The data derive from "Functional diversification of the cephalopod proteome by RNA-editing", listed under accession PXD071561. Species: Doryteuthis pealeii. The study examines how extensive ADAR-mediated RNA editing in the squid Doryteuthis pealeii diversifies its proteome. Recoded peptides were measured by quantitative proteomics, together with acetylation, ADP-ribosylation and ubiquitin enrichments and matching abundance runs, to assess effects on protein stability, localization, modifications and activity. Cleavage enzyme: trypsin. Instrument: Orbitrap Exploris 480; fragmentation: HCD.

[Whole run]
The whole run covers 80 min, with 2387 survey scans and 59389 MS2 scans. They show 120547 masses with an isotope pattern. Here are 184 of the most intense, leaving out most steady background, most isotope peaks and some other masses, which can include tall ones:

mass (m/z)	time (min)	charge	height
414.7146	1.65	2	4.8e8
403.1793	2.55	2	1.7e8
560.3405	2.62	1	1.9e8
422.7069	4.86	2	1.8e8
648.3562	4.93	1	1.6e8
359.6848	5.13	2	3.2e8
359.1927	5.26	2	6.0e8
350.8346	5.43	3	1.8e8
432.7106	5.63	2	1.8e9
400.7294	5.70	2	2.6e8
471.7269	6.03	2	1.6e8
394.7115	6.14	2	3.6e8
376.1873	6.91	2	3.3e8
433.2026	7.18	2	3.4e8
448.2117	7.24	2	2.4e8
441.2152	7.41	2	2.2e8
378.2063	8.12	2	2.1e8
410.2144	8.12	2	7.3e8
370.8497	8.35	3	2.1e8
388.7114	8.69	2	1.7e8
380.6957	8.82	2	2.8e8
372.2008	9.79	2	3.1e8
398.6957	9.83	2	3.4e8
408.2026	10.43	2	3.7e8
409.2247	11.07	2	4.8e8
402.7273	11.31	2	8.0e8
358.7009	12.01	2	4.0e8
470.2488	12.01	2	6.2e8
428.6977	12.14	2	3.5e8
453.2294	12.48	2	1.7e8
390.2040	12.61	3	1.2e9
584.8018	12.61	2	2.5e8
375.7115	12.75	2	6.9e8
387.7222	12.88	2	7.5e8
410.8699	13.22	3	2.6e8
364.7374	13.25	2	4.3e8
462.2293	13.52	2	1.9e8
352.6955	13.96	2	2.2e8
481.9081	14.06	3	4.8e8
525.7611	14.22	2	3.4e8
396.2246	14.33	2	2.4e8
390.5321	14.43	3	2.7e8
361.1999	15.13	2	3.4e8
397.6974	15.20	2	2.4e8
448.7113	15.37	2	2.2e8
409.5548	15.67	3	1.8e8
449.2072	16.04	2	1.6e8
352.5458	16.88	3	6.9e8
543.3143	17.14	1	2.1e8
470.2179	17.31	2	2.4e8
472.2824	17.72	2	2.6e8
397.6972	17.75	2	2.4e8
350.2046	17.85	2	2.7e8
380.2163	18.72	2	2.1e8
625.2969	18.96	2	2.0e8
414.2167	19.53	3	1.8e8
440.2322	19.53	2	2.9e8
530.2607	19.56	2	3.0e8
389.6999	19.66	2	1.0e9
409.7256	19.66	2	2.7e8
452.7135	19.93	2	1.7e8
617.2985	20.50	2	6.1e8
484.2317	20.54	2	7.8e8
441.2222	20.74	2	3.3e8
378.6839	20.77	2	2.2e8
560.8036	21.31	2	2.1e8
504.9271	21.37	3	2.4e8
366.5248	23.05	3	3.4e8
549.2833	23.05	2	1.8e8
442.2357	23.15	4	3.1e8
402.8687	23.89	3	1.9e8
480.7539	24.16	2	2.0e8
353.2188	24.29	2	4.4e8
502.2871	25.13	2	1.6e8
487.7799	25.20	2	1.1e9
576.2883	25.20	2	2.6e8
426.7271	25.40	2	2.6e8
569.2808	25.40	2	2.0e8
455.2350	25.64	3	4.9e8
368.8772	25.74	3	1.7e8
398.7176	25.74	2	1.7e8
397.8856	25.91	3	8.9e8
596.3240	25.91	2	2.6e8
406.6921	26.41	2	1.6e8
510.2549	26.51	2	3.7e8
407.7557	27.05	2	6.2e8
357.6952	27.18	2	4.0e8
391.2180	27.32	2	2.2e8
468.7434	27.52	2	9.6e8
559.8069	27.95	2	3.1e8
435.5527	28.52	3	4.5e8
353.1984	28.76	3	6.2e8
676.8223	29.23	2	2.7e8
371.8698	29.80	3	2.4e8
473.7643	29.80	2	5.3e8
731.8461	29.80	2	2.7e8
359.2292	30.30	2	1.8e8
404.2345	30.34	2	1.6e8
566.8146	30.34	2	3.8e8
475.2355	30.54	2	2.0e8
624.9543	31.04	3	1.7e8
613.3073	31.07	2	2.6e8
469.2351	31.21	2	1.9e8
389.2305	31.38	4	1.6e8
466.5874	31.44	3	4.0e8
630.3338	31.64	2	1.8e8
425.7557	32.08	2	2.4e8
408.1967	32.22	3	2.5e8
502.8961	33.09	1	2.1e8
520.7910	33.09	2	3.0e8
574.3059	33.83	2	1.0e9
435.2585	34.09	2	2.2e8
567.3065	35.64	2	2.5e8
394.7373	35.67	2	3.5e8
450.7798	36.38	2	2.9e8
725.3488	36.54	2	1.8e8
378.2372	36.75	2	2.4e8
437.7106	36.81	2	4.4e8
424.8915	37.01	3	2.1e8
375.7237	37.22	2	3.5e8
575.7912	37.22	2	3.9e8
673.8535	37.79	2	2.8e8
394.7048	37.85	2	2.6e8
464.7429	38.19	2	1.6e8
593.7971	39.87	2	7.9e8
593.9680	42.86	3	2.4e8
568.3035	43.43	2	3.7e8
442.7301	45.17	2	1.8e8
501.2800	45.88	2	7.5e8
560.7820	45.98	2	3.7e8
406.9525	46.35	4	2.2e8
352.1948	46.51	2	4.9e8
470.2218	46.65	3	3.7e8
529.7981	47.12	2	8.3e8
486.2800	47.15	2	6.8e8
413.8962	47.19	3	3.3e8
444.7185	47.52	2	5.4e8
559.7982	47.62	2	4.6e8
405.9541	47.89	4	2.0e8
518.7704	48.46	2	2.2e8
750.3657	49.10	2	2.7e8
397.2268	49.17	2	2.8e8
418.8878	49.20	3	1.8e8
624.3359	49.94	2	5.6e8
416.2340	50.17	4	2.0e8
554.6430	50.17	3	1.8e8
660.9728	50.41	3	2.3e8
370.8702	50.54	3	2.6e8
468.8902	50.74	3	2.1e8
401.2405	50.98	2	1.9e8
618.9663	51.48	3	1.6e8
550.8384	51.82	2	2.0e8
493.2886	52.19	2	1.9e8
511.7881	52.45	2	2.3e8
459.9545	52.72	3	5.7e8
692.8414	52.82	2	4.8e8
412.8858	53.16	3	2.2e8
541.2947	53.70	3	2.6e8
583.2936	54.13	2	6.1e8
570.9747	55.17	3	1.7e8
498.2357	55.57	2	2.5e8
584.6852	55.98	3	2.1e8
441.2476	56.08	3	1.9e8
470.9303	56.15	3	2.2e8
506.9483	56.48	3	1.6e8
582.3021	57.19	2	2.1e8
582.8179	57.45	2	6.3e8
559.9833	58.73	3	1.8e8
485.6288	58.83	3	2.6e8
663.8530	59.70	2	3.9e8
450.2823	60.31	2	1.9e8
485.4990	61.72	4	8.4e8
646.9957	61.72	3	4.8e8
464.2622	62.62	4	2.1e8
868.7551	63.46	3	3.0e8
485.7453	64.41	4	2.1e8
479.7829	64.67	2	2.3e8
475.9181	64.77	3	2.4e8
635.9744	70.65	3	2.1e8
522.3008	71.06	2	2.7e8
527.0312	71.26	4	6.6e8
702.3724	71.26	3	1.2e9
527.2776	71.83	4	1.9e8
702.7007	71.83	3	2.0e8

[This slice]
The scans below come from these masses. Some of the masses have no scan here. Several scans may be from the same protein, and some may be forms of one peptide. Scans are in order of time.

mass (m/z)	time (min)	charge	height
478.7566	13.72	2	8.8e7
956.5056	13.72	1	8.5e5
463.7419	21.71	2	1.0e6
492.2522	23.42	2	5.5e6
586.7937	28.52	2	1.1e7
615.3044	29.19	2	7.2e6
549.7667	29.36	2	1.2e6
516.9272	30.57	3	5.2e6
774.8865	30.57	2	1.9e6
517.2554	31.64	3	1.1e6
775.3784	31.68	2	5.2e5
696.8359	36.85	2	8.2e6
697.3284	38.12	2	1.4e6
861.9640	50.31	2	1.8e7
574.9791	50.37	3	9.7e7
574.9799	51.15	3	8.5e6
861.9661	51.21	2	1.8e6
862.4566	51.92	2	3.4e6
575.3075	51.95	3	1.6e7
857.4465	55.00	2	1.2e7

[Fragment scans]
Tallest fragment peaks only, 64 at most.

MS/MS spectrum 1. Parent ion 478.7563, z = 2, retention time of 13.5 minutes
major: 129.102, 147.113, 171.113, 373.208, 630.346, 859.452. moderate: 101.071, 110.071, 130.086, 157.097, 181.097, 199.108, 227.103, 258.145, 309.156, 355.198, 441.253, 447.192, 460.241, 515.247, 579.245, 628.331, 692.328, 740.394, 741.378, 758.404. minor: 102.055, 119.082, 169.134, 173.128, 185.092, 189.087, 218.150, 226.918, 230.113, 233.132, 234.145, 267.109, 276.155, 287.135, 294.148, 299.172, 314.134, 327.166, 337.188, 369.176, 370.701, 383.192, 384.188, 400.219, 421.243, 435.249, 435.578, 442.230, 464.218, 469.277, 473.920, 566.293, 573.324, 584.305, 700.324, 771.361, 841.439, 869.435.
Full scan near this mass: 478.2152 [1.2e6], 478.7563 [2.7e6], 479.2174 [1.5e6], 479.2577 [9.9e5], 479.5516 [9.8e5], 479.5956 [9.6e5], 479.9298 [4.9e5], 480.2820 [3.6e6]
Proposed peptides: {"PTQGLSPEK": 0.99}
From: Sodium/potassium-transporting ATPase subunit alpha (A4LAB2, Doryteuthis pealeii)
Assigned peaks: 101.071 = immonium Q; 102.055 = immonium E; 129.102 = y1-H2O+; 130.086 = y1-NH3+; 147.113 = y1+; 157.097 = internal SP-CO; 171.113 = a2+; 181.097 = b2-H2O+; 185.092 = internal SP; 199.108 = b2+; 227.103 = internal PE; 230.113 = internal TQ; 258.145 = y2-H2O+; 276.155 = y2+; 287.135 = internal TQG; 299.172 = a3+; 309.156 = b3-H2O+; 314.134 = internal SPE; 327.166 = b3+; 355.198 = y3-H2O+; 370.701 = y7-H2O++; 373.208 = y3+; 384.188 = b4+; 400.219 = internal TQGL; 442.230 = y4-H2O+; 460.241 = y4+; 566.293 = b6-H2O+; 573.324 = y5+; 584.305 = b6+; 630.346 = y6+; 740.394 = y7-H2O+; 741.378 = y7-NH3+; 758.404 = y7+; 841.439 = y8-H2O+; 859.452 = y8+

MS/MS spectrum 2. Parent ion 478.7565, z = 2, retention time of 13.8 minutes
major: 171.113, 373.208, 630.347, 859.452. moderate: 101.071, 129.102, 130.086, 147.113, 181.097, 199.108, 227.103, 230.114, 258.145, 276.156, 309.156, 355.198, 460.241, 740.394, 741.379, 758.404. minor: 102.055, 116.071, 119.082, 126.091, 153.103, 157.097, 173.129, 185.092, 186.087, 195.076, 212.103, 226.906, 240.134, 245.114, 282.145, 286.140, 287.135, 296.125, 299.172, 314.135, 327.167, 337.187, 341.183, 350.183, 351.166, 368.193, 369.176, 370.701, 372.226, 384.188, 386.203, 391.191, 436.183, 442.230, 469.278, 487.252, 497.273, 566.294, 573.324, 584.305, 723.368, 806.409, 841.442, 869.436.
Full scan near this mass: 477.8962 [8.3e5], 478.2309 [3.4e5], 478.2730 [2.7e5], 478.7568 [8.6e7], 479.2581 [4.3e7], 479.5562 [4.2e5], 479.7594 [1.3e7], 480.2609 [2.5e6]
Same precursor as scan 1 and at about the same time. Recurring here: scan 1's y1+, y2+, y3+, y4+, y5+, y6+, y7+ and y8+.
Proposed peptides: {"PTQGLSPEK": 0.99}
From: Sodium/potassium-transporting ATPase subunit alpha (A4LAB2, Doryteuthis pealeii)
Assigned peaks: 101.071 = immonium Q; 102.055 = immonium E; 129.102 = y1-H2O+; 130.086 = y1-NH3+; 147.113 = y1+; 157.097 = internal SP-CO; 171.113 = a2+; 181.097 = b2-H2O+; 185.092 = internal SP; 186.087 = internal QG; 199.108 = b2+; 212.103 = internal TQ-H2O; 227.103 = internal PE; 230.114 = internal TQ; 258.145 = y2-H2O+; 276.156 = y2+; 287.135 = internal TQG; 296.125 = internal SPE-H2O; 299.172 = a3+; 309.156 = b3-H2O+; 314.135 = internal SPE; 327.167 = b3+; 355.198 = y3-H2O+; 370.701 = y7-H2O++; 373.208 = y3+; 384.188 = b4+; 386.203 = internal QGLS; 442.230 = y4-H2O+; 460.241 = y4+; 469.278 = a5+; 497.273 = b5+; 566.294 = b6-H2O+; 573.324 = y5+; 584.305 = b6+; 630.347 = y6+; 740.394 = y7-H2O+; 741.379 = y7-NH3+; 758.404 = y7+; 841.442 = y8-H2O+; 859.452 = y8+

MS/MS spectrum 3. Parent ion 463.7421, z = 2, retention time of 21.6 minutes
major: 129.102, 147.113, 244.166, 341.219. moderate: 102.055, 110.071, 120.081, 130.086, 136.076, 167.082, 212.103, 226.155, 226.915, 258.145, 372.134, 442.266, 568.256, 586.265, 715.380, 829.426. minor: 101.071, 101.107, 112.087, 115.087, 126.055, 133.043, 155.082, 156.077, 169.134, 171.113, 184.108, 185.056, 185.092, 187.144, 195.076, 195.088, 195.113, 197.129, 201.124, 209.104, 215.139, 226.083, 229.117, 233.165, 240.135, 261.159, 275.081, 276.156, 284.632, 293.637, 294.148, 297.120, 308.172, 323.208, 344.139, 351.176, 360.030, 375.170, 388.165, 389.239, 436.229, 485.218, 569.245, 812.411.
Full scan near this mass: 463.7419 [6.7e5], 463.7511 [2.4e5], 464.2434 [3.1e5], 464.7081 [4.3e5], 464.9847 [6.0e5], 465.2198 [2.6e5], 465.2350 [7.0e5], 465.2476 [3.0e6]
Proposed peptides: {"PNC[+57.0215]LTPPK": 0.99}
From: Sodium/potassium-transporting ATPase subunit alpha (A4LAB2, Doryteuthis pealeii)
Assigned peaks: 101.107 = immonium K; 129.102 = y1-H2O+; 130.086 = y1-NH3+; 133.043 = immonium C(cam); 147.113 = y1+; 184.108 = a2+; 187.144 = internal LT-CO; 195.076 = b2-NH3+; 195.113 = internal PP; 197.129 = internal LT-H2O; 212.103 = b2+; 215.139 = internal LT; 226.155 = y2-H2O+; 244.166 = y2+; 275.081 = internal NC[+57.0215]; 323.208 = y3-H2O+; 341.219 = y3+; 344.139 = a3+; 372.134 = b3+; 375.170 = internal C[+57.0215]LT; 388.165 = internal NC[+57.0215]L; 442.266 = y4+; 485.218 = b4+; 568.256 = b5-H2O+; 569.245 = b5-NH3+; 586.265 = b5+; 715.380 = y6+; 829.426 = y7+

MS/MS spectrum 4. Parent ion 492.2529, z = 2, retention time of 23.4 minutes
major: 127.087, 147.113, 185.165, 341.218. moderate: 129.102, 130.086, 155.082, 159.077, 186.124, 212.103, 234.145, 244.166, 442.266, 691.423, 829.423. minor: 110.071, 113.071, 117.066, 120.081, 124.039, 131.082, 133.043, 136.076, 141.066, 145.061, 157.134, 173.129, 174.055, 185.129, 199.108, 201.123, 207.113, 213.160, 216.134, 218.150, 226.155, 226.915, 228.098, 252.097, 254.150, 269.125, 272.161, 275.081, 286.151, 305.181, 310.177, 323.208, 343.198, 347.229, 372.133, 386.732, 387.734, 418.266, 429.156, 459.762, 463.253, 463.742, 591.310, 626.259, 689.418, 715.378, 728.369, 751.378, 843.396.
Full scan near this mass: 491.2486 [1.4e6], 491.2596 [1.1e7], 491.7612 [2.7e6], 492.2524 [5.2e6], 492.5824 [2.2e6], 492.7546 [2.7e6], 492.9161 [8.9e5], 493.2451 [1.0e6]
Against scan 3, this peptide measures about 57.02 Da heavier. Recurring here: scan 3's y1+, y2+, y3+, y4+, y6+ and y7+. Shifted by that mass: scan 3's b2+ to 269.125 (b3+ here), b3+ to 429.156 (b4+ here).
Proposed peptides: {"GPNC[+57.0215]LTPPK": 0.99}
From: Sodium/potassium-transporting ATPase subunit alpha (A4LAB2, Doryteuthis pealeii)
Assigned peaks: 127.087 = a2+; 129.102 = y1-H2O+; 130.086 = y1-NH3+; 133.043 = immonium C(cam); 147.113 = y1+; 155.082 = b2+; 199.108 = internal TP; 212.103 = internal PN; 226.155 = y2-H2O+; 244.166 = y2+; 252.097 = b3-NH3+; 269.125 = b3+; 275.081 = internal NC[+57.0215]; 323.208 = y3-H2O+; 341.218 = y3+; 372.133 = internal PNC[+57.0215]; 429.156 = b4+; 442.266 = y4+; 463.742 = y8++; 626.259 = b6-NH3+; 715.378 = y6+; 829.423 = y7+

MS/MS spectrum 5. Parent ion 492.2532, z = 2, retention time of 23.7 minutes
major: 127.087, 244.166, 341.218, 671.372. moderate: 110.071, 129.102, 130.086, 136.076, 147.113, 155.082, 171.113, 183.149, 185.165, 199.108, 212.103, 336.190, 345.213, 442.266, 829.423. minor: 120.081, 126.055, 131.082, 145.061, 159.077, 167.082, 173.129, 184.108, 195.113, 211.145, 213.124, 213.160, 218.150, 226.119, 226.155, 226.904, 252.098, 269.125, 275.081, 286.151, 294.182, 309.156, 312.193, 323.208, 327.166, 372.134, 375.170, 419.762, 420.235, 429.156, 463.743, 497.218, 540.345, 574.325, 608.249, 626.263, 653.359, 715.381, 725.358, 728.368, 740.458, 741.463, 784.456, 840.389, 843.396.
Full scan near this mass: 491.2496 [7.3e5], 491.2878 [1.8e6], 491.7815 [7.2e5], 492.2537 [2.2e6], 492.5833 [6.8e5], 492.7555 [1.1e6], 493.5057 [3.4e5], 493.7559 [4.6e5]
The same precursor as scan 4 and at about the same time. Shared peaks include that scan's b4+, y1+, y2+, y3+, y4+, y6+, y7+ and y8++.
Proposed peptides: {"GPNC[+57.0215]LTPPK": 0.99}
From: Sodium/potassium-transporting ATPase subunit alpha (A4LAB2, Doryteuthis pealeii)
Assigned peaks: 127.087 = a2+; 129.102 = y1-H2O+; 130.086 = y1-NH3+; 147.113 = y1+; 155.082 = b2+; 171.113 = internal TP-CO; 184.108 = internal PN-CO; 195.113 = internal PP; 199.108 = internal TP; 212.103 = internal PN; 213.124 = y4-NH3++; 226.155 = y2-H2O+; 244.166 = y2+; 252.098 = b3-NH3+; 269.125 = b3+; 275.081 = internal NC[+57.0215]; 294.182 = internal LTP-H2O; 312.193 = internal LTP; 323.208 = y3-H2O+; 341.218 = y3+; 372.134 = internal PNC[+57.0215]; 375.170 = internal C[+57.0215]LT; 429.156 = b4+; 442.266 = y4+; 463.743 = y8++; 626.263 = b6-NH3+; 715.381 = y6+; 829.423 = y7+

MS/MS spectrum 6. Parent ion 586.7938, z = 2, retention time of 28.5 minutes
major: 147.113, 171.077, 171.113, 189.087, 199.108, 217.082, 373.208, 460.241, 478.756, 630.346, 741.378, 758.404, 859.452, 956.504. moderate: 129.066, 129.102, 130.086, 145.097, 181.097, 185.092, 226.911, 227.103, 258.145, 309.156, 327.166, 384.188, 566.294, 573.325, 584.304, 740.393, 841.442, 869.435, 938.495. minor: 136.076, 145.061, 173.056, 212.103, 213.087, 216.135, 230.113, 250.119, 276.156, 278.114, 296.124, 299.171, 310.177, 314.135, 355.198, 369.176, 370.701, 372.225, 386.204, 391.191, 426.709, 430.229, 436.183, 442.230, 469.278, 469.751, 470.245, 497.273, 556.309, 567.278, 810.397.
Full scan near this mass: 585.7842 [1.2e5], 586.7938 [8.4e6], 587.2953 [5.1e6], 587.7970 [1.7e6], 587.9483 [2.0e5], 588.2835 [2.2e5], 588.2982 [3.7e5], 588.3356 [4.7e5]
Relative to scan 2, this peptide measures about 216.07 Da heavier. The peaks in common include that scan's y1+, y2+, y3+, y4+, y5+, y6+, y7+ and y8+.
Proposed peptides: {"TDPTQGLSPEK": 0.99}
From: Sodium/potassium-transporting ATPase subunit alpha (A4LAB2, Doryteuthis pealeii)
Assigned peaks: 129.102 = y1-H2O+; 130.086 = y1-NH3+; 147.113 = y1+; 171.113 = internal GL; 181.097 = internal PT-H2O; 185.092 = internal SP; 189.087 = a2+; 199.108 = internal PT; 212.103 = internal TQ-H2O; 213.087 = internal DP; 217.082 = b2+; 227.103 = internal PE; 230.113 = internal TQ; 258.145 = y2-H2O+; 276.156 = y2+; 296.124 = b3-H2O+; 299.171 = internal QGL; 309.156 = internal PTQ-H2O; 314.135 = b3+; 327.166 = internal PTQ; 355.198 = y3-H2O+; 370.701 = y7-H2O++; 373.208 = y3+; 384.188 = internal PTQG; 386.204 = internal QGLS; 430.229 = y8++; 442.230 = y4-H2O+; 460.241 = y4+; 469.751 = y9-H2O++; 470.245 = y9-NH3++; 478.756 = y9++; 497.273 = internal PTQGL; 573.325 = y5+; 584.304 = internal PTQGLS; 630.346 = y6+; 740.393 = y7-H2O+; 741.378 = y7-NH3+; 758.404 = y7+; 841.442 = y8-H2O+; 859.452 = y8+; 938.495 = y9-H2O+; 956.504 = y9+

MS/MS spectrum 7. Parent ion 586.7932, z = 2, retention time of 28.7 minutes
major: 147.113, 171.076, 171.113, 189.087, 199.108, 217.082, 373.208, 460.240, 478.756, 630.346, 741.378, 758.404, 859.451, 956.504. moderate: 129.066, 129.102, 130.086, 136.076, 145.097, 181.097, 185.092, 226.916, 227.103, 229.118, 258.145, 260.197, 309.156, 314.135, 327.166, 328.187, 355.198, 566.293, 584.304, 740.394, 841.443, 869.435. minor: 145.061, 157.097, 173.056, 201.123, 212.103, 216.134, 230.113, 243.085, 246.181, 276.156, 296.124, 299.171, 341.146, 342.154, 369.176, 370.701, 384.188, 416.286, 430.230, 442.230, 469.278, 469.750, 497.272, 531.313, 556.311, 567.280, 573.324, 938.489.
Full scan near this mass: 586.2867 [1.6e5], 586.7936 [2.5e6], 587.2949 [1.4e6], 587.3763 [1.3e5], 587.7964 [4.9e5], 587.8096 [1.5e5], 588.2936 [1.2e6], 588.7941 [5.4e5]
The same precursor as scan 6 and at about the same time. Recurring here: scan 6's y4+, y5+, y6+, y7+, y8+, y8++, y9+ and y9++.
Proposed peptides: {"TDPTQGLSPEK": 0.99}
From: Sodium/potassium-transporting ATPase subunit alpha (A4LAB2, Doryteuthis pealeii)
Assigned peaks: 129.102 = y1-H2O+; 130.086 = y1-NH3+; 147.113 = y1+; 157.097 = internal SP-CO; 171.113 = internal GL; 181.097 = internal PT-H2O; 185.092 = internal SP; 189.087 = a2+; 199.108 = internal PT; 201.123 = internal LS; 212.103 = internal TQ-H2O; 217.082 = b2+; 227.103 = internal PE; 230.113 = internal TQ; 258.145 = y2-H2O+; 276.156 = y2+; 296.124 = b3-H2O+; 299.171 = internal QGL; 309.156 = internal PTQ-H2O; 314.135 = b3+; 327.166 = internal PTQ; 355.198 = y3-H2O+; 370.701 = y7-H2O++; 373.208 = y3+; 384.188 = internal PTQG; 430.230 = y8++; 442.230 = y4-H2O+; 460.240 = y4+; 469.750 = y9-H2O++; 478.756 = y9++; 497.272 = internal PTQGL; 573.324 = y5+; 584.304 = internal PTQGLS; 630.346 = y6+; 740.394 = y7-H2O+; 741.378 = y7-NH3+; 758.404 = y7+; 841.443 = y8-H2O+; 859.451 = y8+; 938.489 = y9-H2O+; 956.504 = y9+

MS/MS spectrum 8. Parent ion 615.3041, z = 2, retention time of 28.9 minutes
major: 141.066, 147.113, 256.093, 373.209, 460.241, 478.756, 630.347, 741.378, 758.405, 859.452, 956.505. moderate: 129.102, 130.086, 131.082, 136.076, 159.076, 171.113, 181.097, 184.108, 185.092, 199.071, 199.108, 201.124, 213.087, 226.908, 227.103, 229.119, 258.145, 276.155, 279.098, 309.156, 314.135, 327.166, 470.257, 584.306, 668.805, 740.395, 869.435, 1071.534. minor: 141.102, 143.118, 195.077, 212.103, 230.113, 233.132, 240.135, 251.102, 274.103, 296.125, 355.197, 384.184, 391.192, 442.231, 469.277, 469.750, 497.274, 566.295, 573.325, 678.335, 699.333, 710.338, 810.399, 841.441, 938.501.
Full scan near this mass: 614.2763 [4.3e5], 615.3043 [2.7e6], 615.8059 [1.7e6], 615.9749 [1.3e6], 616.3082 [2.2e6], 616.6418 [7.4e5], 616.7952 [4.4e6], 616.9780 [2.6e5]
Relative to scan 6, this peptide measures about 57.02 Da heavier. Recurring here: that scan's y3+, y4+, y5+, y6+, y7+, y8+, y9+ and y9++. Shifted by that mass: that scan's b2+ to 274.103 (b3+ here).
Proposed peptides: {"GTDPTQGLSPEK": 0.99}
From: Sodium/potassium-transporting ATPase subunit alpha (A4LAB2, Doryteuthis pealeii)
Assigned peaks: 129.102 = y1-H2O+; 130.086 = y1-NH3+; 131.082 = a2+; 141.066 = b2-H2O+; 143.118 = internal GL-CO; 147.113 = y1+; 159.076 = b2+; 171.113 = internal GL; 181.097 = internal PT-H2O; 185.092 = internal SP; 199.108 = internal PT; 201.124 = internal LS; 212.103 = internal TQ-H2O; 213.087 = internal DP; 227.103 = internal PE; 230.113 = internal TQ; 256.093 = b3-H2O+; 258.145 = y2-H2O+; 274.103 = b3+; 276.155 = y2+; 296.125 = internal TDP-H2O; 309.156 = internal PTQ-H2O; 314.135 = internal TDP; 327.166 = internal PTQ; 355.197 = y3-H2O+; 373.209 = y3+; 442.231 = y4-H2O+; 460.241 = y4+; 469.750 = y9-H2O++; 478.756 = y9++; 497.274 = internal PTQGL; 573.325 = y5+; 584.306 = internal PTQGLS; 630.347 = y6+; 740.395 = y7-H2O+; 741.378 = y7-NH3+; 758.405 = y7+; 841.441 = y8-H2O+; 859.452 = y8+; 938.501 = y9-H2O+; 956.505 = y9+; 1071.534 = y10+

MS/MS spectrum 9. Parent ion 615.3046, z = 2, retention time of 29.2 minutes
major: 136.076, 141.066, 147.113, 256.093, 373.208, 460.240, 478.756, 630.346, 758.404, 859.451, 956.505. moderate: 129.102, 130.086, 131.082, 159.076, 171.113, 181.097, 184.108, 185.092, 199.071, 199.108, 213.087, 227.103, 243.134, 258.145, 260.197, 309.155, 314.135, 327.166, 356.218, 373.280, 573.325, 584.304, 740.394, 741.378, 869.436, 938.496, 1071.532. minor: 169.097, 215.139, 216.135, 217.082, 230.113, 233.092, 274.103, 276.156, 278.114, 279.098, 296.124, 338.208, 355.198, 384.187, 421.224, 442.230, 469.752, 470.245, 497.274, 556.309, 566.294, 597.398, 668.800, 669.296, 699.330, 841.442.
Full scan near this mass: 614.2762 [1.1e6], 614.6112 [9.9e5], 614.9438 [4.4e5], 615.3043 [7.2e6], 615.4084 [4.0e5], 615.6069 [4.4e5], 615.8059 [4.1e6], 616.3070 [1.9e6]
Same precursor as scan 8 and at about the same time. Shared peaks include that scan's y4+, y5+, y6+, y7+, y8+, y9+, y9++ and y10+.
Proposed peptides: {"GTDPTQGLSPEK": 0.99}
From: Sodium/potassium-transporting ATPase subunit alpha (A4LAB2, Doryteuthis pealeii)
Assigned peaks: 129.102 = y1-H2O+; 130.086 = y1-NH3+; 131.082 = a2+; 141.066 = b2-H2O+; 147.113 = y1+; 159.076 = b2+; 171.113 = internal GL; 181.097 = internal PT-H2O; 185.092 = internal SP; 199.071 = internal TD-H2O; 199.108 = internal PT; 213.087 = internal DP; 217.082 = internal TD; 227.103 = internal PE; 230.113 = internal TQ; 256.093 = b3-H2O+; 258.145 = y2-H2O+; 274.103 = b3+; 276.156 = y2+; 296.124 = internal TDP-H2O; 309.155 = internal PTQ-H2O; 314.135 = internal TDP; 327.166 = internal PTQ; 355.198 = y3-H2O+; 373.208 = y3+; 384.187 = internal PTQG; 421.224 = y8-H2O++; 442.230 = y4-H2O+; 460.240 = y4+; 469.752 = y9-H2O++; 470.245 = y9-NH3++; 478.756 = y9++; 497.274 = internal PTQGL; 573.325 = y5+; 584.304 = internal PTQGLS; 630.346 = y6+; 740.394 = y7-H2O+; 741.378 = y7-NH3+; 758.404 = y7+; 841.442 = y8-H2O+; 859.451 = y8+; 938.496 = y9-H2O+; 956.505 = y9+; 1071.532 = y10+

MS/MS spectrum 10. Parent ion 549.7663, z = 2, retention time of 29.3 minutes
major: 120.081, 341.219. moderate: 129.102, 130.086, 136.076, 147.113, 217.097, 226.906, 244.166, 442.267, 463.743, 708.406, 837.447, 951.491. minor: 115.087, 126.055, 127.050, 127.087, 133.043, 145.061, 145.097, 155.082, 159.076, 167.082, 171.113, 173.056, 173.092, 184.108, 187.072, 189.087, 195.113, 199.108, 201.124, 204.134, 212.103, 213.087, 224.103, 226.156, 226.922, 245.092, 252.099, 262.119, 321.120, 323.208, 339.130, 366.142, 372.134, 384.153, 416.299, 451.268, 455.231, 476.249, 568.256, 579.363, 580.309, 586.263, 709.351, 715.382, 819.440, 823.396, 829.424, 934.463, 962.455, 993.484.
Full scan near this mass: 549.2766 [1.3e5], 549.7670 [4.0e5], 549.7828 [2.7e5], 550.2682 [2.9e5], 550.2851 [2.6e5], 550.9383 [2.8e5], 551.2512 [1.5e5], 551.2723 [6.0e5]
Relative to scan 5, this peptide measures about 115.03 Da heavier. Recurring here: scan 5's y1+, y2+, y3+, y4+, y6+, y7+ and y8++. Moved by the same mass: that scan's b3+ to 384.153 (b4+ here).
Proposed peptides: {"DGPNC[+57.0215]LTPPK": 0.99}
From: Sodium/potassium-transporting ATPase subunit alpha (A4LAB2, Doryteuthis pealeii)
Assigned peaks: 129.102 = y1-H2O+; 130.086 = y1-NH3+; 133.043 = immonium C(cam); 145.061 = a2+; 147.113 = y1+; 173.056 = b2+; 226.156 = y2-H2O+; 244.166 = y2+; 252.099 = b3-H2O+; 323.208 = y3-H2O+; 341.219 = y3+; 366.142 = b4-H2O+; 372.134 = internal PNC[+57.0215]; 384.153 = b4+; 442.267 = y4+; 455.231 = y8-NH3++; 463.743 = y8++; 586.263 = internal PNC[+57.0215]LT; 715.382 = y6+; 829.424 = y7+

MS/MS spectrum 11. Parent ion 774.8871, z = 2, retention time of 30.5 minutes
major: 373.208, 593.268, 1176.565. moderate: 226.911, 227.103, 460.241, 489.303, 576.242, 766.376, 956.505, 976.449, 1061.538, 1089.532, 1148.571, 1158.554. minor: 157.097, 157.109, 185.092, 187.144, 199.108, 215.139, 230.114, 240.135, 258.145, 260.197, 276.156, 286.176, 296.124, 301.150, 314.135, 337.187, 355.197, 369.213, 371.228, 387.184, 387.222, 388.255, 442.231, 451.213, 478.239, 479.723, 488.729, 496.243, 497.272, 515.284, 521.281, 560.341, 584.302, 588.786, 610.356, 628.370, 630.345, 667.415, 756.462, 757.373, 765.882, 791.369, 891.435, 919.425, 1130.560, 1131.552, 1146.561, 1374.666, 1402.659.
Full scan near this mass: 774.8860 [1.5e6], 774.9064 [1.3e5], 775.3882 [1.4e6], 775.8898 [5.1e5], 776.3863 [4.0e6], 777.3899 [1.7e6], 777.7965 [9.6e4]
Compared with scan 9, this peptide measures about 319.16 Da heavier. Recurring here: scan 9's y2+, y3+, y4+, y6+ and y9+. Shifted by that mass: that scan's b2+ to 478.239 (b4+ here), b3+ to 593.268 (b5+ here).
Proposed peptides: {"RYGTDPTQGLSPEK": 0.99}
From: Sodium/potassium-transporting ATPase subunit alpha (A4LAB2, Doryteuthis pealeii)
Assigned peaks: 157.097 = internal SP-CO; 185.092 = internal SP; 199.108 = internal PT; 227.103 = internal PE; 230.114 = internal TQ; 258.145 = y2-H2O+; 276.156 = y2+; 296.124 = internal TDP-H2O; 314.135 = internal TDP; 355.197 = y3-H2O+; 373.208 = y3+; 387.184 = b7-H2O++; 442.231 = y4-H2O+; 451.213 = b8-H2O++; 460.241 = y4+; 478.239 = b4+; 479.723 = b9-H2O++; 488.729 = b9++; 497.272 = internal PTQGL; 576.242 = b5-NH3+; 584.302 = internal PTQGLS; 588.786 = b11++; 593.268 = b5+; 630.345 = y6+; 765.882 = p-H2O++; 766.376 = p-NH3++; 791.369 = b7+; 891.435 = a8+; 919.425 = b8+; 956.505 = y9+; 976.449 = b9+; 1061.538 = a10+; 1089.532 = b10+; 1148.571 = a11+; 1158.554 = b11-H2O+; 1176.565 = b11+; 1374.666 = y13-H2O+; 1402.659 = b13+

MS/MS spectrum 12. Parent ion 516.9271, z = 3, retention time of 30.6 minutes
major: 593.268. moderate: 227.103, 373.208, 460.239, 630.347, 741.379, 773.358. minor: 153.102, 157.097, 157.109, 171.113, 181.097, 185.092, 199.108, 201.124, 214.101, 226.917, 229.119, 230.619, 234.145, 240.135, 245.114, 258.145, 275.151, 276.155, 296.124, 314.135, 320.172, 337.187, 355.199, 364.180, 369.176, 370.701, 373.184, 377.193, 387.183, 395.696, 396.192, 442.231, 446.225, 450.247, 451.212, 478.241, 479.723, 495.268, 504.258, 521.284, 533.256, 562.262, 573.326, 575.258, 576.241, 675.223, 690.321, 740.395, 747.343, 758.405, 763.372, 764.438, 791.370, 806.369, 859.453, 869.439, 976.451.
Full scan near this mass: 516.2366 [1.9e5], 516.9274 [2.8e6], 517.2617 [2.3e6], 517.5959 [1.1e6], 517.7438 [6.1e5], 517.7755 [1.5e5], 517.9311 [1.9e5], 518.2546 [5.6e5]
Same neutral mass as scan 11, at another charge and at about the same time. Recurring here: that scan's b4+, b5+, b7+, b9+, y2+, y3+, y4+ and y6+.
Proposed peptides: {"RYGTDPTQGLSPEK": 0.99}
From: Sodium/potassium-transporting ATPase subunit alpha (A4LAB2, Doryteuthis pealeii)
Assigned peaks: 157.097 = internal SP-CO; 171.113 = internal GL; 181.097 = internal PT-H2O; 185.092 = internal SP; 199.108 = internal PT; 201.124 = internal LS; 227.103 = internal PE; 230.619 = b4-H2O++; 258.145 = y2-H2O+; 276.155 = y2+; 296.124 = internal TDP-H2O; 314.135 = internal TDP; 320.172 = b2+; 355.199 = y3-H2O+; 370.701 = y7-H2O++; 373.208 = y3+; 377.193 = b3+; 387.183 = b7-H2O++; 396.192 = b7++; 442.231 = y4-H2O+; 450.247 = a4+; 451.212 = b8-H2O++; 460.239 = y4+; 478.241 = b4+; 479.723 = b9-H2O++; 573.326 = y5+; 575.258 = b5-H2O+; 576.241 = b5-NH3+; 593.268 = b5+; 630.347 = y6+; 690.321 = b6+; 740.395 = y7-H2O+; 741.379 = y7-NH3+; 758.405 = y7+; 763.372 = a7+; 773.358 = b7-H2O+; 791.370 = b7+; 859.453 = y8+; 976.451 = b9+

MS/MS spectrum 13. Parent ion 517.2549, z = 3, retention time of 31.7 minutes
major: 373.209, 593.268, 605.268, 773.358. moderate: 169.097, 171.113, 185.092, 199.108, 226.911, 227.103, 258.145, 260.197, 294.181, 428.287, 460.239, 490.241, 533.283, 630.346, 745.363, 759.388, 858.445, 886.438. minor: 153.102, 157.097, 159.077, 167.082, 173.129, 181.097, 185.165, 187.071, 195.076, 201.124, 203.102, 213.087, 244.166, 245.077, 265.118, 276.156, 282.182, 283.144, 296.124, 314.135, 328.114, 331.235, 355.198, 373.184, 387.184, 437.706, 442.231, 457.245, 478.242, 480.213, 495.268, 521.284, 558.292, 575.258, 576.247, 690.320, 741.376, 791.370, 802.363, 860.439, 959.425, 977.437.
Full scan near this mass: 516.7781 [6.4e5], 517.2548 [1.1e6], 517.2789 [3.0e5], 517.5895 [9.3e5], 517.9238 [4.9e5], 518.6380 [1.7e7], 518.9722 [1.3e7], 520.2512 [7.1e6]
Compared with scan 11, the neutral mass is about 0.98 Da heavier. The peaks in common include scan 11's b4+, b5+, b7+, y2+, y3+, y4+ and y6+. Moved by the same mass: that scan's b9+ to 977.437.
Proposed peptides: {"RYGTDPTQ[+0.9840]GLSPEK": 0.99}
From: Sodium/potassium-transporting ATPase subunit alpha (A4LAB2, Doryteuthis pealeii)
Assigned peaks: 157.097 = internal SP-CO; 159.077 = internal GT; 167.082 = internal SP-H2O; 171.113 = internal GL; 173.129 = internal LS-CO; 181.097 = internal PT-H2O; 185.092 = internal SP; 187.071 = internal Q[+0.9840]G; 199.108 = internal PT; 201.124 = internal LS; 213.087 = internal DP; 227.103 = internal PE; 258.145 = y2-H2O+; 276.156 = y2+; 296.124 = internal TDP-H2O; 314.135 = internal TDP; 355.198 = y3-H2O+; 373.209 = y3+; 387.184 = b7-H2O++; 442.231 = y4-H2O+; 460.239 = y4+; 478.242 = b4+; 480.213 = b9-H2O++; 575.258 = b5-H2O+; 576.247 = b5-NH3+; 593.268 = b5+; 630.346 = y6+; 690.320 = b6+; 741.376 = y7-H2O+; 759.388 = y7+; 773.358 = b7-H2O+; 791.370 = b7+; 860.439 = y8+; 959.425 = b9-H2O+; 977.437 = b9+

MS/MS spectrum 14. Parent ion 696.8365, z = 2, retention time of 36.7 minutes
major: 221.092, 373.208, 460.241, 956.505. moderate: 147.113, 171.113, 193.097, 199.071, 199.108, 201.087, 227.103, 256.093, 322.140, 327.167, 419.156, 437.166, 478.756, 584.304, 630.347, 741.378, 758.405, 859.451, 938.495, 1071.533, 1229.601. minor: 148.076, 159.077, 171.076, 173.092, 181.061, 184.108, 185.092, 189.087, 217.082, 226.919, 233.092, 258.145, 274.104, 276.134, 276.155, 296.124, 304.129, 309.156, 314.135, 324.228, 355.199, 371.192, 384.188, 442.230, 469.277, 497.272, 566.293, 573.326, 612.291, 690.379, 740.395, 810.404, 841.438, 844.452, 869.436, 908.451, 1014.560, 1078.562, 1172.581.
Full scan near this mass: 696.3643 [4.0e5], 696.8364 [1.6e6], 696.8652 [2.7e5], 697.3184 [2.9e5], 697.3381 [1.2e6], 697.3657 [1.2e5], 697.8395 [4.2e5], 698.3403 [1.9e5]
Against scan 12, this peptide measures about 156.10 Da lighter. The peaks in common include that scan's y2+, y3+, y4+, y5+, y6+, y7+ and y8+. Moved by the same mass: scan 12's b3+ to 221.092 (b2+ here), b4+ to 322.140 (b3+ here), b5+ to 437.166 (b4+ here).
Proposed peptides: {"YGTDPTQGLSPEK": 0.99}
From: Sodium/potassium-transporting ATPase subunit alpha (A4LAB2, Doryteuthis pealeii)
Assigned peaks: 147.113 = y1+; 159.077 = internal GT; 171.113 = internal GL; 185.092 = internal SP; 189.087 = internal TD-CO; 193.097 = a2+; 199.071 = internal TD-H2O; 199.108 = internal PT; 217.082 = internal TD; 221.092 = b2+; 227.103 = internal PE; 256.093 = internal GTD-H2O; 258.145 = y2-H2O+; 274.104 = internal GTD; 276.155 = y2+; 296.124 = internal TDP-H2O; 304.129 = b3-H2O+; 309.156 = internal PTQ-H2O; 314.135 = internal TDP; 322.140 = b3+; 327.167 = internal PTQ; 355.199 = y3-H2O+; 371.192 = y7-NH3++; 373.208 = y3+; 384.188 = internal PTQG; 419.156 = b4-H2O+; 437.166 = b4+; 442.230 = y4-H2O+; 460.241 = y4+; 478.756 = y9++; 497.272 = internal PTQGL; 573.326 = y5+; 584.304 = internal PTQGLS; 630.347 = y6+; 740.395 = y7-H2O+; 741.378 = y7-NH3+; 758.405 = y7+; 841.438 = y8-H2O+; 859.451 = y8+; 938.495 = y9-H2O+; 956.505 = y9+; 1071.533 = y10+; 1172.581 = y11+; 1229.601 = y12+

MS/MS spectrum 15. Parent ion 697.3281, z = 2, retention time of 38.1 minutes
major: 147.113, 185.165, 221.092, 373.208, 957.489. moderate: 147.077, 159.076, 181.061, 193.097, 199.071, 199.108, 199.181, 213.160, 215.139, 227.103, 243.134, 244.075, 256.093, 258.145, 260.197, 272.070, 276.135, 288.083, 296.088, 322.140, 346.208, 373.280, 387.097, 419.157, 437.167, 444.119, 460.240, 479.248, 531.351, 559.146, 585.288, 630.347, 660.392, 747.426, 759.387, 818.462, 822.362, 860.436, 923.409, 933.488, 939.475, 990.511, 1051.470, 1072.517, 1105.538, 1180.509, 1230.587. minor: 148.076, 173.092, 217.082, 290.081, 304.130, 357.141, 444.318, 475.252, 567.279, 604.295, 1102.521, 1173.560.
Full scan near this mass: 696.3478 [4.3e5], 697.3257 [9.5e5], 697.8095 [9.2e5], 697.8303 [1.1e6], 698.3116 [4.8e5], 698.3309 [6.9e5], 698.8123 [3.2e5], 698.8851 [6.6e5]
Compared with scan 14, the neutral mass is about 0.98 Da heavier. Shared peaks include scan 14's b2+, b3+, b4+, y1+, y3+, y4+ and y6+. Moved by the same mass, divided by the ion's charge: scan 14's y7+ to 759.387, y8+ to 860.436, y9+ to 957.489, y9++ to 479.248, y10+ to 1072.517.
Proposed peptides: {"YGTDPTQ[+0.9840]GLSPEK": 0.99}
From: Sodium/potassium-transporting ATPase subunit alpha (A4LAB2, Doryteuthis pealeii)
Assigned peaks: 147.113 = y1+; 159.076 = internal GT; 193.097 = a2+; 199.071 = internal TD-H2O; 199.108 = internal PT; 217.082 = internal TD; 221.092 = b2+; 227.103 = internal PE; 258.145 = y2-H2O+; 304.130 = b3-H2O+; 322.140 = b3+; 373.208 = y3+; 419.157 = b4-H2O+; 437.167 = b4+; 460.240 = y4+; 479.248 = y9++; 585.288 = internal PTQ[+0.9840]GLS; 630.347 = y6+; 759.387 = y7+; 860.436 = y8+; 939.475 = y9-H2O+; 957.489 = y9+; 1072.517 = y10+; 1173.560 = y11+; 1230.587 = y12+

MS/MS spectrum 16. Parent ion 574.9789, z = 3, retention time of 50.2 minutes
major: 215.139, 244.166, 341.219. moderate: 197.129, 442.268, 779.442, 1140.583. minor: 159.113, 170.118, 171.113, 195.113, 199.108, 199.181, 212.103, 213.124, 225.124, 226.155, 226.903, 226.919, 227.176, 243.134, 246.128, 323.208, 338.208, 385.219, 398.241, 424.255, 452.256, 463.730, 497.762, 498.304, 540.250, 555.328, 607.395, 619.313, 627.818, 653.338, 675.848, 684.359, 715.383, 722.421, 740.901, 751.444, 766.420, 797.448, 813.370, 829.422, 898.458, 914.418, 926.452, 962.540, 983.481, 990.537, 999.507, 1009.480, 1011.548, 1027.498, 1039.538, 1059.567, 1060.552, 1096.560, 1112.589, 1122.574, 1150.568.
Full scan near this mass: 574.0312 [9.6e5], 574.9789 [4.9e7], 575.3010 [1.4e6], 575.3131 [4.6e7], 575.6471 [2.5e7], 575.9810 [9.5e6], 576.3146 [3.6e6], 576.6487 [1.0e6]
Against scan 10, this peptide measures about 624.40 Da heavier. Recurring here: that scan's y2+, y3+, y4+, y6+ and y7+. Shifted by that mass: scan 10's b2+ to 797.448 (b7+ here).
Proposed peptides: {"EILLRDGPNC[+57.0215]LTPPK": 0.99}
From: Sodium/potassium-transporting ATPase subunit alpha (A4LAB2, Doryteuthis pealeii)
Assigned peaks: 171.113 = y3++; 195.113 = internal PP; 199.108 = internal TP; 199.181 = internal IL-CO; 212.103 = internal PN; 213.124 = y4-NH3++; 215.139 = a2+; 225.124 = b2-H2O+; 226.155 = y2-H2O+; 227.176 = internal IL; 243.134 = b2+; 244.166 = y2+; 323.208 = y3-H2O+; 338.208 = b3-H2O+; 341.219 = y3+; 385.219 = internal LRD; 424.255 = y4-H2O+; 442.268 = y4+; 498.304 = internal LLRD; 607.395 = b5-H2O+; 627.818 = y11++; 675.848 = y12-NH3++; 684.359 = y12++; 715.383 = y6+; 722.421 = b6-H2O+; 740.901 = y13++; 779.442 = b7-H2O+; 797.448 = b7+; 829.422 = y7+; 990.537 = b9-H2O+; 1150.568 = b10-H2O+

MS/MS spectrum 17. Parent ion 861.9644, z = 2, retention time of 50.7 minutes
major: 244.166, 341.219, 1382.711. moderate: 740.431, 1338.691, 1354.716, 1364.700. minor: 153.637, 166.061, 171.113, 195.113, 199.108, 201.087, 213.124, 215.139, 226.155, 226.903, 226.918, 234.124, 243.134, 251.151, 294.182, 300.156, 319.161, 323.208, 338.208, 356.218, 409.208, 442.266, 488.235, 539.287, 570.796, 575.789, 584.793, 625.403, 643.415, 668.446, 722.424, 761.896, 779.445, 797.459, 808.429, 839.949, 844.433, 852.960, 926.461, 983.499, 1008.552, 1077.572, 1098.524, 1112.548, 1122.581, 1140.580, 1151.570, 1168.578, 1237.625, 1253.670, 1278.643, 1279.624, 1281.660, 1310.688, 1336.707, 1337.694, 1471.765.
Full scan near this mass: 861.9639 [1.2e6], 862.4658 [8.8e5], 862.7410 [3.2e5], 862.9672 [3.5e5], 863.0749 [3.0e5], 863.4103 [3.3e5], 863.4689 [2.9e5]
The same neutral mass as scan 16, in a different charge state and at about the same time. The peaks in common include that scan's b2+, b7+, y2+, y3+ and y4+.
Proposed peptides: {"EILLRDGPNC[+57.0215]LTPPK": 0.99}
From: Sodium/potassium-transporting ATPase subunit alpha (A4LAB2, Doryteuthis pealeii)
Assigned peaks: 171.113 = internal TP-CO; 195.113 = internal PP; 199.108 = internal TP; 215.139 = a2+; 226.155 = y2-H2O+; 243.134 = b2+; 244.166 = y2+; 323.208 = y3-H2O+; 338.208 = b3-H2O+; 341.219 = y3+; 356.218 = b3+; 442.266 = y4+; 575.789 = b10-H2O++; 584.793 = b10++; 625.403 = b5+; 722.424 = b6-H2O+; 740.431 = b6+; 779.445 = b7-H2O+; 797.459 = b7+; 852.960 = p-H2O++; 983.499 = y9+; 1008.552 = b9+; 1098.524 = y10+; 1140.580 = a10+; 1168.578 = b10+; 1253.670 = a11+; 1281.660 = b11+; 1354.716 = a12+; 1364.700 = b12-H2O+; 1382.711 = b12+

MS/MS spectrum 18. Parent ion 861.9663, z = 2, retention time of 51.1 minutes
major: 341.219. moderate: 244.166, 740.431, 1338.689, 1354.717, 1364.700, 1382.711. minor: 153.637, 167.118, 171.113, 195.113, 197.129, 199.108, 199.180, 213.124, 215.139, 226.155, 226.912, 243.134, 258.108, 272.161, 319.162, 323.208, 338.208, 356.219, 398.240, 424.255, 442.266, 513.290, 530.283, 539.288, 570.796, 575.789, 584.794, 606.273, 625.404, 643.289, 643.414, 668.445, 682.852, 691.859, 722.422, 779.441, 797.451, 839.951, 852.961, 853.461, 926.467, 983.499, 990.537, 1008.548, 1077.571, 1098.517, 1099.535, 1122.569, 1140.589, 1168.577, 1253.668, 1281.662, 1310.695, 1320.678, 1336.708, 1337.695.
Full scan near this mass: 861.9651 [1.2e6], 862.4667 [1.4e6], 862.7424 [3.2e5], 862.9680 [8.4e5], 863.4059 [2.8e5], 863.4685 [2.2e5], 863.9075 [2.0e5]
Same neutral mass as scan 16, in a different charge state. Shared peaks include scan 16's b2+, b7+, y2+, y3+ and y4+.
Proposed peptides: {"EILLRDGPNC[+57.0215]LTPPK": 0.99}
From: Sodium/potassium-transporting ATPase subunit alpha (A4LAB2, Doryteuthis pealeii)
Assigned peaks: 167.118 = internal PP-CO; 171.113 = internal TP-CO; 195.113 = internal PP; 199.108 = internal TP; 215.139 = a2+; 226.155 = y2-H2O+; 243.134 = b2+; 244.166 = y2+; 323.208 = y3-H2O+; 338.208 = b3-H2O+; 341.219 = y3+; 356.219 = b3+; 424.255 = y4-H2O+; 442.266 = y4+; 575.789 = b10-H2O++; 584.794 = b10++; 625.404 = b5+; 682.852 = b12-H2O++; 691.859 = b12++; 722.422 = b6-H2O+; 740.431 = b6+; 779.441 = b7-H2O+; 797.451 = b7+; 852.961 = p-H2O++; 853.461 = p-H2O++ 13C; 983.499 = y9+; 990.537 = b9-H2O+; 1008.548 = b9+; 1098.517 = y10+; 1140.589 = a10+; 1168.577 = b10+; 1253.668 = a11+; 1281.662 = b11+; 1354.717 = a12+; 1364.700 = b12-H2O+; 1382.711 = b12+

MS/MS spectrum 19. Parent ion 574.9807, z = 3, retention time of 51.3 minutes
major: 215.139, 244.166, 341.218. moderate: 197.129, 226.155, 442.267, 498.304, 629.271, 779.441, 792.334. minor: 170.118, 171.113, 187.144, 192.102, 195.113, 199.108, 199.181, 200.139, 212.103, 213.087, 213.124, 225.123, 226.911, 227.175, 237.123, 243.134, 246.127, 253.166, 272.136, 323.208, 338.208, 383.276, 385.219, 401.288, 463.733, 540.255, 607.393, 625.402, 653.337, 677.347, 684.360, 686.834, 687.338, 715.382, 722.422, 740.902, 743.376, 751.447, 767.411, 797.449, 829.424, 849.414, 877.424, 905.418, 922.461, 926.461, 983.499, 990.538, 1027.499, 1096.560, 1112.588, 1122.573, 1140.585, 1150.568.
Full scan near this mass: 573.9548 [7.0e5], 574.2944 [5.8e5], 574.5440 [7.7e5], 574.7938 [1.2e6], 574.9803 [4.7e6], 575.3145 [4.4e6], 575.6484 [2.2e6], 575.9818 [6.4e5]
Same neutral mass as scan 18, in a different charge state and at about the same time. The peaks in common include that scan's b2+, b5+, b7+, y2+, y3+, y4+ and y9+.
Proposed peptides: {"EILLRDGPNC[+57.0215]LTPPK": 0.99}
From: Sodium/potassium-transporting ATPase subunit alpha (A4LAB2, Doryteuthis pealeii)
Assigned peaks: 171.113 = y3++; 195.113 = internal PP; 199.108 = internal TP; 199.181 = internal IL-CO; 212.103 = internal PN; 213.124 = y4-NH3++; 215.139 = a2+; 225.123 = b2-H2O+; 226.155 = y2-H2O+; 227.175 = internal IL; 243.134 = b2+; 244.166 = y2+; 272.136 = internal RD; 323.208 = y3-H2O+; 338.208 = b3-H2O+; 341.218 = y3+; 383.276 = internal LLR; 385.219 = internal LRD; 442.267 = y4+; 498.304 = internal LLRD; 607.393 = b5-H2O+; 625.402 = b5+; 684.360 = y12++; 715.382 = y6+; 722.422 = b6-H2O+; 740.902 = y13++; 779.441 = b7-H2O+; 797.449 = b7+; 829.424 = y7+; 983.499 = y9+; 990.538 = b9-H2O+; 1150.568 = b10-H2O+

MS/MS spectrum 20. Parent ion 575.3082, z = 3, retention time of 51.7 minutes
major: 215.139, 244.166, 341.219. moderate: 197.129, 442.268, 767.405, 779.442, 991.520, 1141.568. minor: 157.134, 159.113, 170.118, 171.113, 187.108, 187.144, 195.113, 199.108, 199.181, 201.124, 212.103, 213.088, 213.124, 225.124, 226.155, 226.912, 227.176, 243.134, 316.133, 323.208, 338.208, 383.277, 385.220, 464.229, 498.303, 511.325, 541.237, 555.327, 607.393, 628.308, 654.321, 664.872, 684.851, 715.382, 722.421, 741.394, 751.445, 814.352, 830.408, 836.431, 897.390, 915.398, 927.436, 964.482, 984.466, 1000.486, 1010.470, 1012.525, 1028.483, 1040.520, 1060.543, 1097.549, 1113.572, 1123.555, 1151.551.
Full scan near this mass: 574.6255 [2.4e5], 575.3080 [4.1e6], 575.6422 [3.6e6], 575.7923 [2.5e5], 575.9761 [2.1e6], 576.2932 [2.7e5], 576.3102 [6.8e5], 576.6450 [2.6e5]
Against scan 19, this peptide measures about 0.98 Da heavier. Recurring here: scan 19's b2+, y2+, y3+, y3++, y4+ and y6+. Moved by the same mass, divided by the ion's charge: scan 19's y7+ to 830.408, y12++ to 684.851, y13++ to 741.394.
Proposed peptides: {"EILLRDGPN[+0.9840]C[+57.0215]LTPPK": 0.99}
From: Sodium/potassium-transporting ATPase subunit alpha (A4LAB2, Doryteuthis pealeii)
Assigned peaks: 171.113 = y3++; 195.113 = internal PP; 199.108 = internal TP; 199.181 = internal IL-CO; 213.088 = internal PN[+0.9840]; 213.124 = y4-NH3++; 215.139 = a2+; 225.124 = b2-H2O+; 226.155 = y2-H2O+; 227.176 = internal IL; 243.134 = b2+; 244.166 = y2+; 323.208 = y3-H2O+; 338.208 = b3-H2O+; 341.219 = y3+; 383.277 = internal LLR; 385.220 = internal LRD; 442.268 = y4+; 498.303 = internal LLRD; 607.393 = b5-H2O+; 628.308 = y11++; 684.851 = y12++; 715.382 = y6+; 722.421 = b6-H2O+; 741.394 = y13++; 779.442 = b7-H2O+; 830.408 = y7+; 991.520 = b9-H2O+; 1151.551 = b10-H2O+

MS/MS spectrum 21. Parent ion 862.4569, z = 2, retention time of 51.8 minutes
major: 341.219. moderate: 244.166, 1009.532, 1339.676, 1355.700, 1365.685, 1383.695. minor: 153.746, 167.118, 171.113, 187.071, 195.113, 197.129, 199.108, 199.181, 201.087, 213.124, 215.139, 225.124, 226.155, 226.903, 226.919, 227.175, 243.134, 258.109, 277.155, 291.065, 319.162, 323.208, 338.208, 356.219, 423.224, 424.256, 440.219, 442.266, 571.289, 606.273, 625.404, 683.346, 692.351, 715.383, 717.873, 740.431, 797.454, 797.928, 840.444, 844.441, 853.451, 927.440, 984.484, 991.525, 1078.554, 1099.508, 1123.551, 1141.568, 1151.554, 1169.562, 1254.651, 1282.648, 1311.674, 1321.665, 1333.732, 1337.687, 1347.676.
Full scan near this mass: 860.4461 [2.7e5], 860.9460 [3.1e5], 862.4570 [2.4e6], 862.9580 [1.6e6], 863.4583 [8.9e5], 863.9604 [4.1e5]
The same neutral mass as scan 20, at another charge and at about the same time. Recurring here: that scan's b2+, y2+, y3+, y4+ and y6+.
Proposed peptides: {"EILLRDGPN[+0.9840]C[+57.0215]LTPPK": 0.99}
From: Sodium/potassium-transporting ATPase subunit alpha (A4LAB2, Doryteuthis pealeii)
Assigned peaks: 167.118 = internal PP-CO; 171.113 = internal TP-CO; 195.113 = internal PP; 199.108 = internal TP; 199.181 = internal IL-CO; 215.139 = a2+; 225.124 = b2-H2O+; 226.155 = y2-H2O+; 227.175 = internal IL; 243.134 = b2+; 244.166 = y2+; 323.208 = y3-H2O+; 338.208 = b3-H2O+; 341.219 = y3+; 356.219 = b3+; 424.256 = y4-H2O+; 442.266 = y4+; 625.404 = b5+; 683.346 = b12-H2O++; 692.351 = b12++; 715.383 = y6+; 740.431 = b6+; 797.454 = b7+; 797.928 = y14++; 853.451 = p-H2O++; 984.484 = y9+; 991.525 = b9-H2O+; 1009.532 = b9+; 1099.508 = y10+; 1141.568 = a10+; 1151.554 = b10-H2O+; 1169.562 = b10+; 1254.651 = a11+; 1282.648 = b11+; 1355.700 = a12+; 1365.685 = b12-H2O+; 1383.695 = b12+

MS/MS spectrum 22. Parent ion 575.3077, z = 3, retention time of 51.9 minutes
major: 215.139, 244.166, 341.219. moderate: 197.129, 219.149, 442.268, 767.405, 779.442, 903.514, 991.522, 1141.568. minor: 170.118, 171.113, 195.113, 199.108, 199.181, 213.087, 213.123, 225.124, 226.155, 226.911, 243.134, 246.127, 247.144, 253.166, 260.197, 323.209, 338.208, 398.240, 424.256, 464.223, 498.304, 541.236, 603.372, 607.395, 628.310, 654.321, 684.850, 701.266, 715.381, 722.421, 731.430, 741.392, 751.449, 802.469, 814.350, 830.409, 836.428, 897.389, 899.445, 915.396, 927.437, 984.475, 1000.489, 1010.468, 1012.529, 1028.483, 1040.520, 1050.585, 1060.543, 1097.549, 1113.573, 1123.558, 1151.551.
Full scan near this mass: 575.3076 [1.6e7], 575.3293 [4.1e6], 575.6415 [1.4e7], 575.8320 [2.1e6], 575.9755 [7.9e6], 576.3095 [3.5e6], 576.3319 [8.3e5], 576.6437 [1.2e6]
Same precursor as scan 20 and at about the same time. The peaks in common include scan 20's y3+, y3++, y4+, y6+, y7+, y11++, y12++ and y13++.
Proposed peptides: {"EILLRDGPN[+0.9840]C[+57.0215]LTPPK": 0.99}
From: Sodium/potassium-transporting ATPase subunit alpha (A4LAB2, Doryteuthis pealeii)
Assigned peaks: 171.113 = y3++; 195.113 = internal PP; 199.108 = internal TP; 213.087 = internal PN[+0.9840]; 213.123 = y4-NH3++; 215.139 = a2+; 225.124 = b2-H2O+; 226.155 = y2-H2O+; 243.134 = b2+; 244.166 = y2+; 323.209 = y3-H2O+; 338.208 = b3-H2O+; 341.219 = y3+; 424.256 = y4-H2O+; 442.268 = y4+; 498.304 = internal LLRD; 607.395 = b5-H2O+; 628.310 = y11++; 684.850 = y12++; 715.381 = y6+; 722.421 = b6-H2O+; 741.392 = y13++; 779.442 = b7-H2O+; 830.409 = y7+; 984.475 = y9+; 991.522 = b9-H2O+; 1151.551 = b10-H2O+

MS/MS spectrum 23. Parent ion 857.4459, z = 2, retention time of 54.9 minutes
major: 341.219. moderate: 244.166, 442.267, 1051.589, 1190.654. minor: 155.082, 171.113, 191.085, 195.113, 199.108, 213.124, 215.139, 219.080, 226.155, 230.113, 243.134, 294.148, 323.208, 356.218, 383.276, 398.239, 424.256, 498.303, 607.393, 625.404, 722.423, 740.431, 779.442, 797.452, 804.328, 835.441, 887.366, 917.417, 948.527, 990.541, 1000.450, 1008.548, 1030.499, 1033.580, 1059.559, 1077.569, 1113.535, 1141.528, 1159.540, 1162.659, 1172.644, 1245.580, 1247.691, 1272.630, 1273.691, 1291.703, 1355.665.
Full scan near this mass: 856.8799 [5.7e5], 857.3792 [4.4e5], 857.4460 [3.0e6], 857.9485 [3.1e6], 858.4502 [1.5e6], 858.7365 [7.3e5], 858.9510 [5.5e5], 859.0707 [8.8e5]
Against scan 17, this peptide measures about 9.04 Da lighter. Recurring here: that scan's b3+, b5+, b6+, b7+, b9+, y2+, y3+ and y4+. Moved by the same mass: scan 17's b10+ to 1159.540, b11+ to 1272.630.
Proposed peptides: {"EILLRDGPNC[+47.9847]LTPPK": 0.90}
From: Sodium/potassium-transporting ATPase subunit alpha (A4LAB2, Doryteuthis pealeii)
Assigned peaks: 155.082 = internal GP; 171.113 = internal TP-CO; 195.113 = internal PP; 199.108 = internal TP; 215.139 = a2+; 226.155 = y2-H2O+; 243.134 = b2+; 244.166 = y2+; 323.208 = y3-H2O+; 341.219 = y3+; 356.218 = b3+; 383.276 = internal LLR; 424.256 = y4-H2O+; 442.267 = y4+; 498.303 = internal LLRD; 607.393 = b5-H2O+; 625.404 = b5+; 722.423 = b6-H2O+; 740.431 = b6+; 779.442 = b7-H2O+; 797.452 = b7+; 990.541 = b9-H2O+; 1008.548 = b9+; 1141.528 = b10-H2O+; 1159.540 = b10+; 1245.580 = y11+; 1272.630 = b11+; 1355.665 = b12-H2O+

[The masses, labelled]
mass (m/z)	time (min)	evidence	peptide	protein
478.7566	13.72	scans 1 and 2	PTQGLSPEK	Sodium/potassium-transporting ATPase subunit alpha (A4LAB2)
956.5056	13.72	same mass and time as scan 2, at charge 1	PTQGLSPEK	Sodium/potassium-transporting ATPase subunit alpha (A4LAB2)
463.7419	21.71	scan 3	PNC[+57.0215]LTPPK	Sodium/potassium-transporting ATPase subunit alpha (A4LAB2)
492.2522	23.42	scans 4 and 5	GPNC[+57.0215]LTPPK	Sodium/potassium-transporting ATPase subunit alpha (A4LAB2)
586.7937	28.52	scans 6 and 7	TDPTQGLSPEK	Sodium/potassium-transporting ATPase subunit alpha (A4LAB2)
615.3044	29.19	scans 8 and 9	GTDPTQGLSPEK	Sodium/potassium-transporting ATPase subunit alpha (A4LAB2)
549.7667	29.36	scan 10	DGPNC[+57.0215]LTPPK	Sodium/potassium-transporting ATPase subunit alpha (A4LAB2)
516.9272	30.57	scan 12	RYGTDPTQGLSPEK	Sodium/potassium-transporting ATPase subunit alpha (A4LAB2)
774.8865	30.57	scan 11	RYGTDPTQGLSPEK	Sodium/potassium-transporting ATPase subunit alpha (A4LAB2)
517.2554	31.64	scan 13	RYGTDPTQ[+0.9840]GLSPEK	Sodium/potassium-transporting ATPase subunit alpha (A4LAB2)
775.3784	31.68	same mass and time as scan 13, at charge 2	RYGTDPTQ[+0.9840]GLSPEK	Sodium/potassium-transporting ATPase subunit alpha (A4LAB2)
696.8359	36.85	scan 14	YGTDPTQGLSPEK	Sodium/potassium-transporting ATPase subunit alpha (A4LAB2)
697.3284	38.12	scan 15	YGTDPTQ[+0.9840]GLSPEK	Sodium/potassium-transporting ATPase subunit alpha (A4LAB2)
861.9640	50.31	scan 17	EILLRDGPNC[+57.0215]LTPPK	Sodium/potassium-transporting ATPase subunit alpha (A4LAB2)
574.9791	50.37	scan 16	EILLRDGPNC[+57.0215]LTPPK	Sodium/potassium-transporting ATPase subunit alpha (A4LAB2)
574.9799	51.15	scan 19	EILLRDGPNC[+57.0215]LTPPK	Sodium/potassium-transporting ATPase subunit alpha (A4LAB2)
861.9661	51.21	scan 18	EILLRDGPNC[+57.0215]LTPPK	Sodium/potassium-transporting ATPase subunit alpha (A4LAB2)
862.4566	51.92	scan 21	EILLRDGPN[+0.9840]C[+57.0215]LTPPK	Sodium/potassium-transporting ATPase subunit alpha (A4LAB2)
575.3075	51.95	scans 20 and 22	EILLRDGPN[+0.9840]C[+57.0215]LTPPK	Sodium/potassium-transporting ATPase subunit alpha (A4LAB2)
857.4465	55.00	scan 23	EILLRDGPNC[+47.9847]LTPPK	Sodium/potassium-transporting ATPase subunit alpha (A4LAB2)

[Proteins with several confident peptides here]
- Scans 1, 2, 3, 4, 5, 6, 7, 8, 9, 10, 11, 12, 13, 14, 15, 16, 17, 18, 19, 20, 21, 22 and 23: 9 peptides of Sodium/potassium-transporting ATPase subunit alpha (A4LAB2, Doryteuthis pealeii). These scans cover residues 59-72 and 75-89 of its 1028 residues.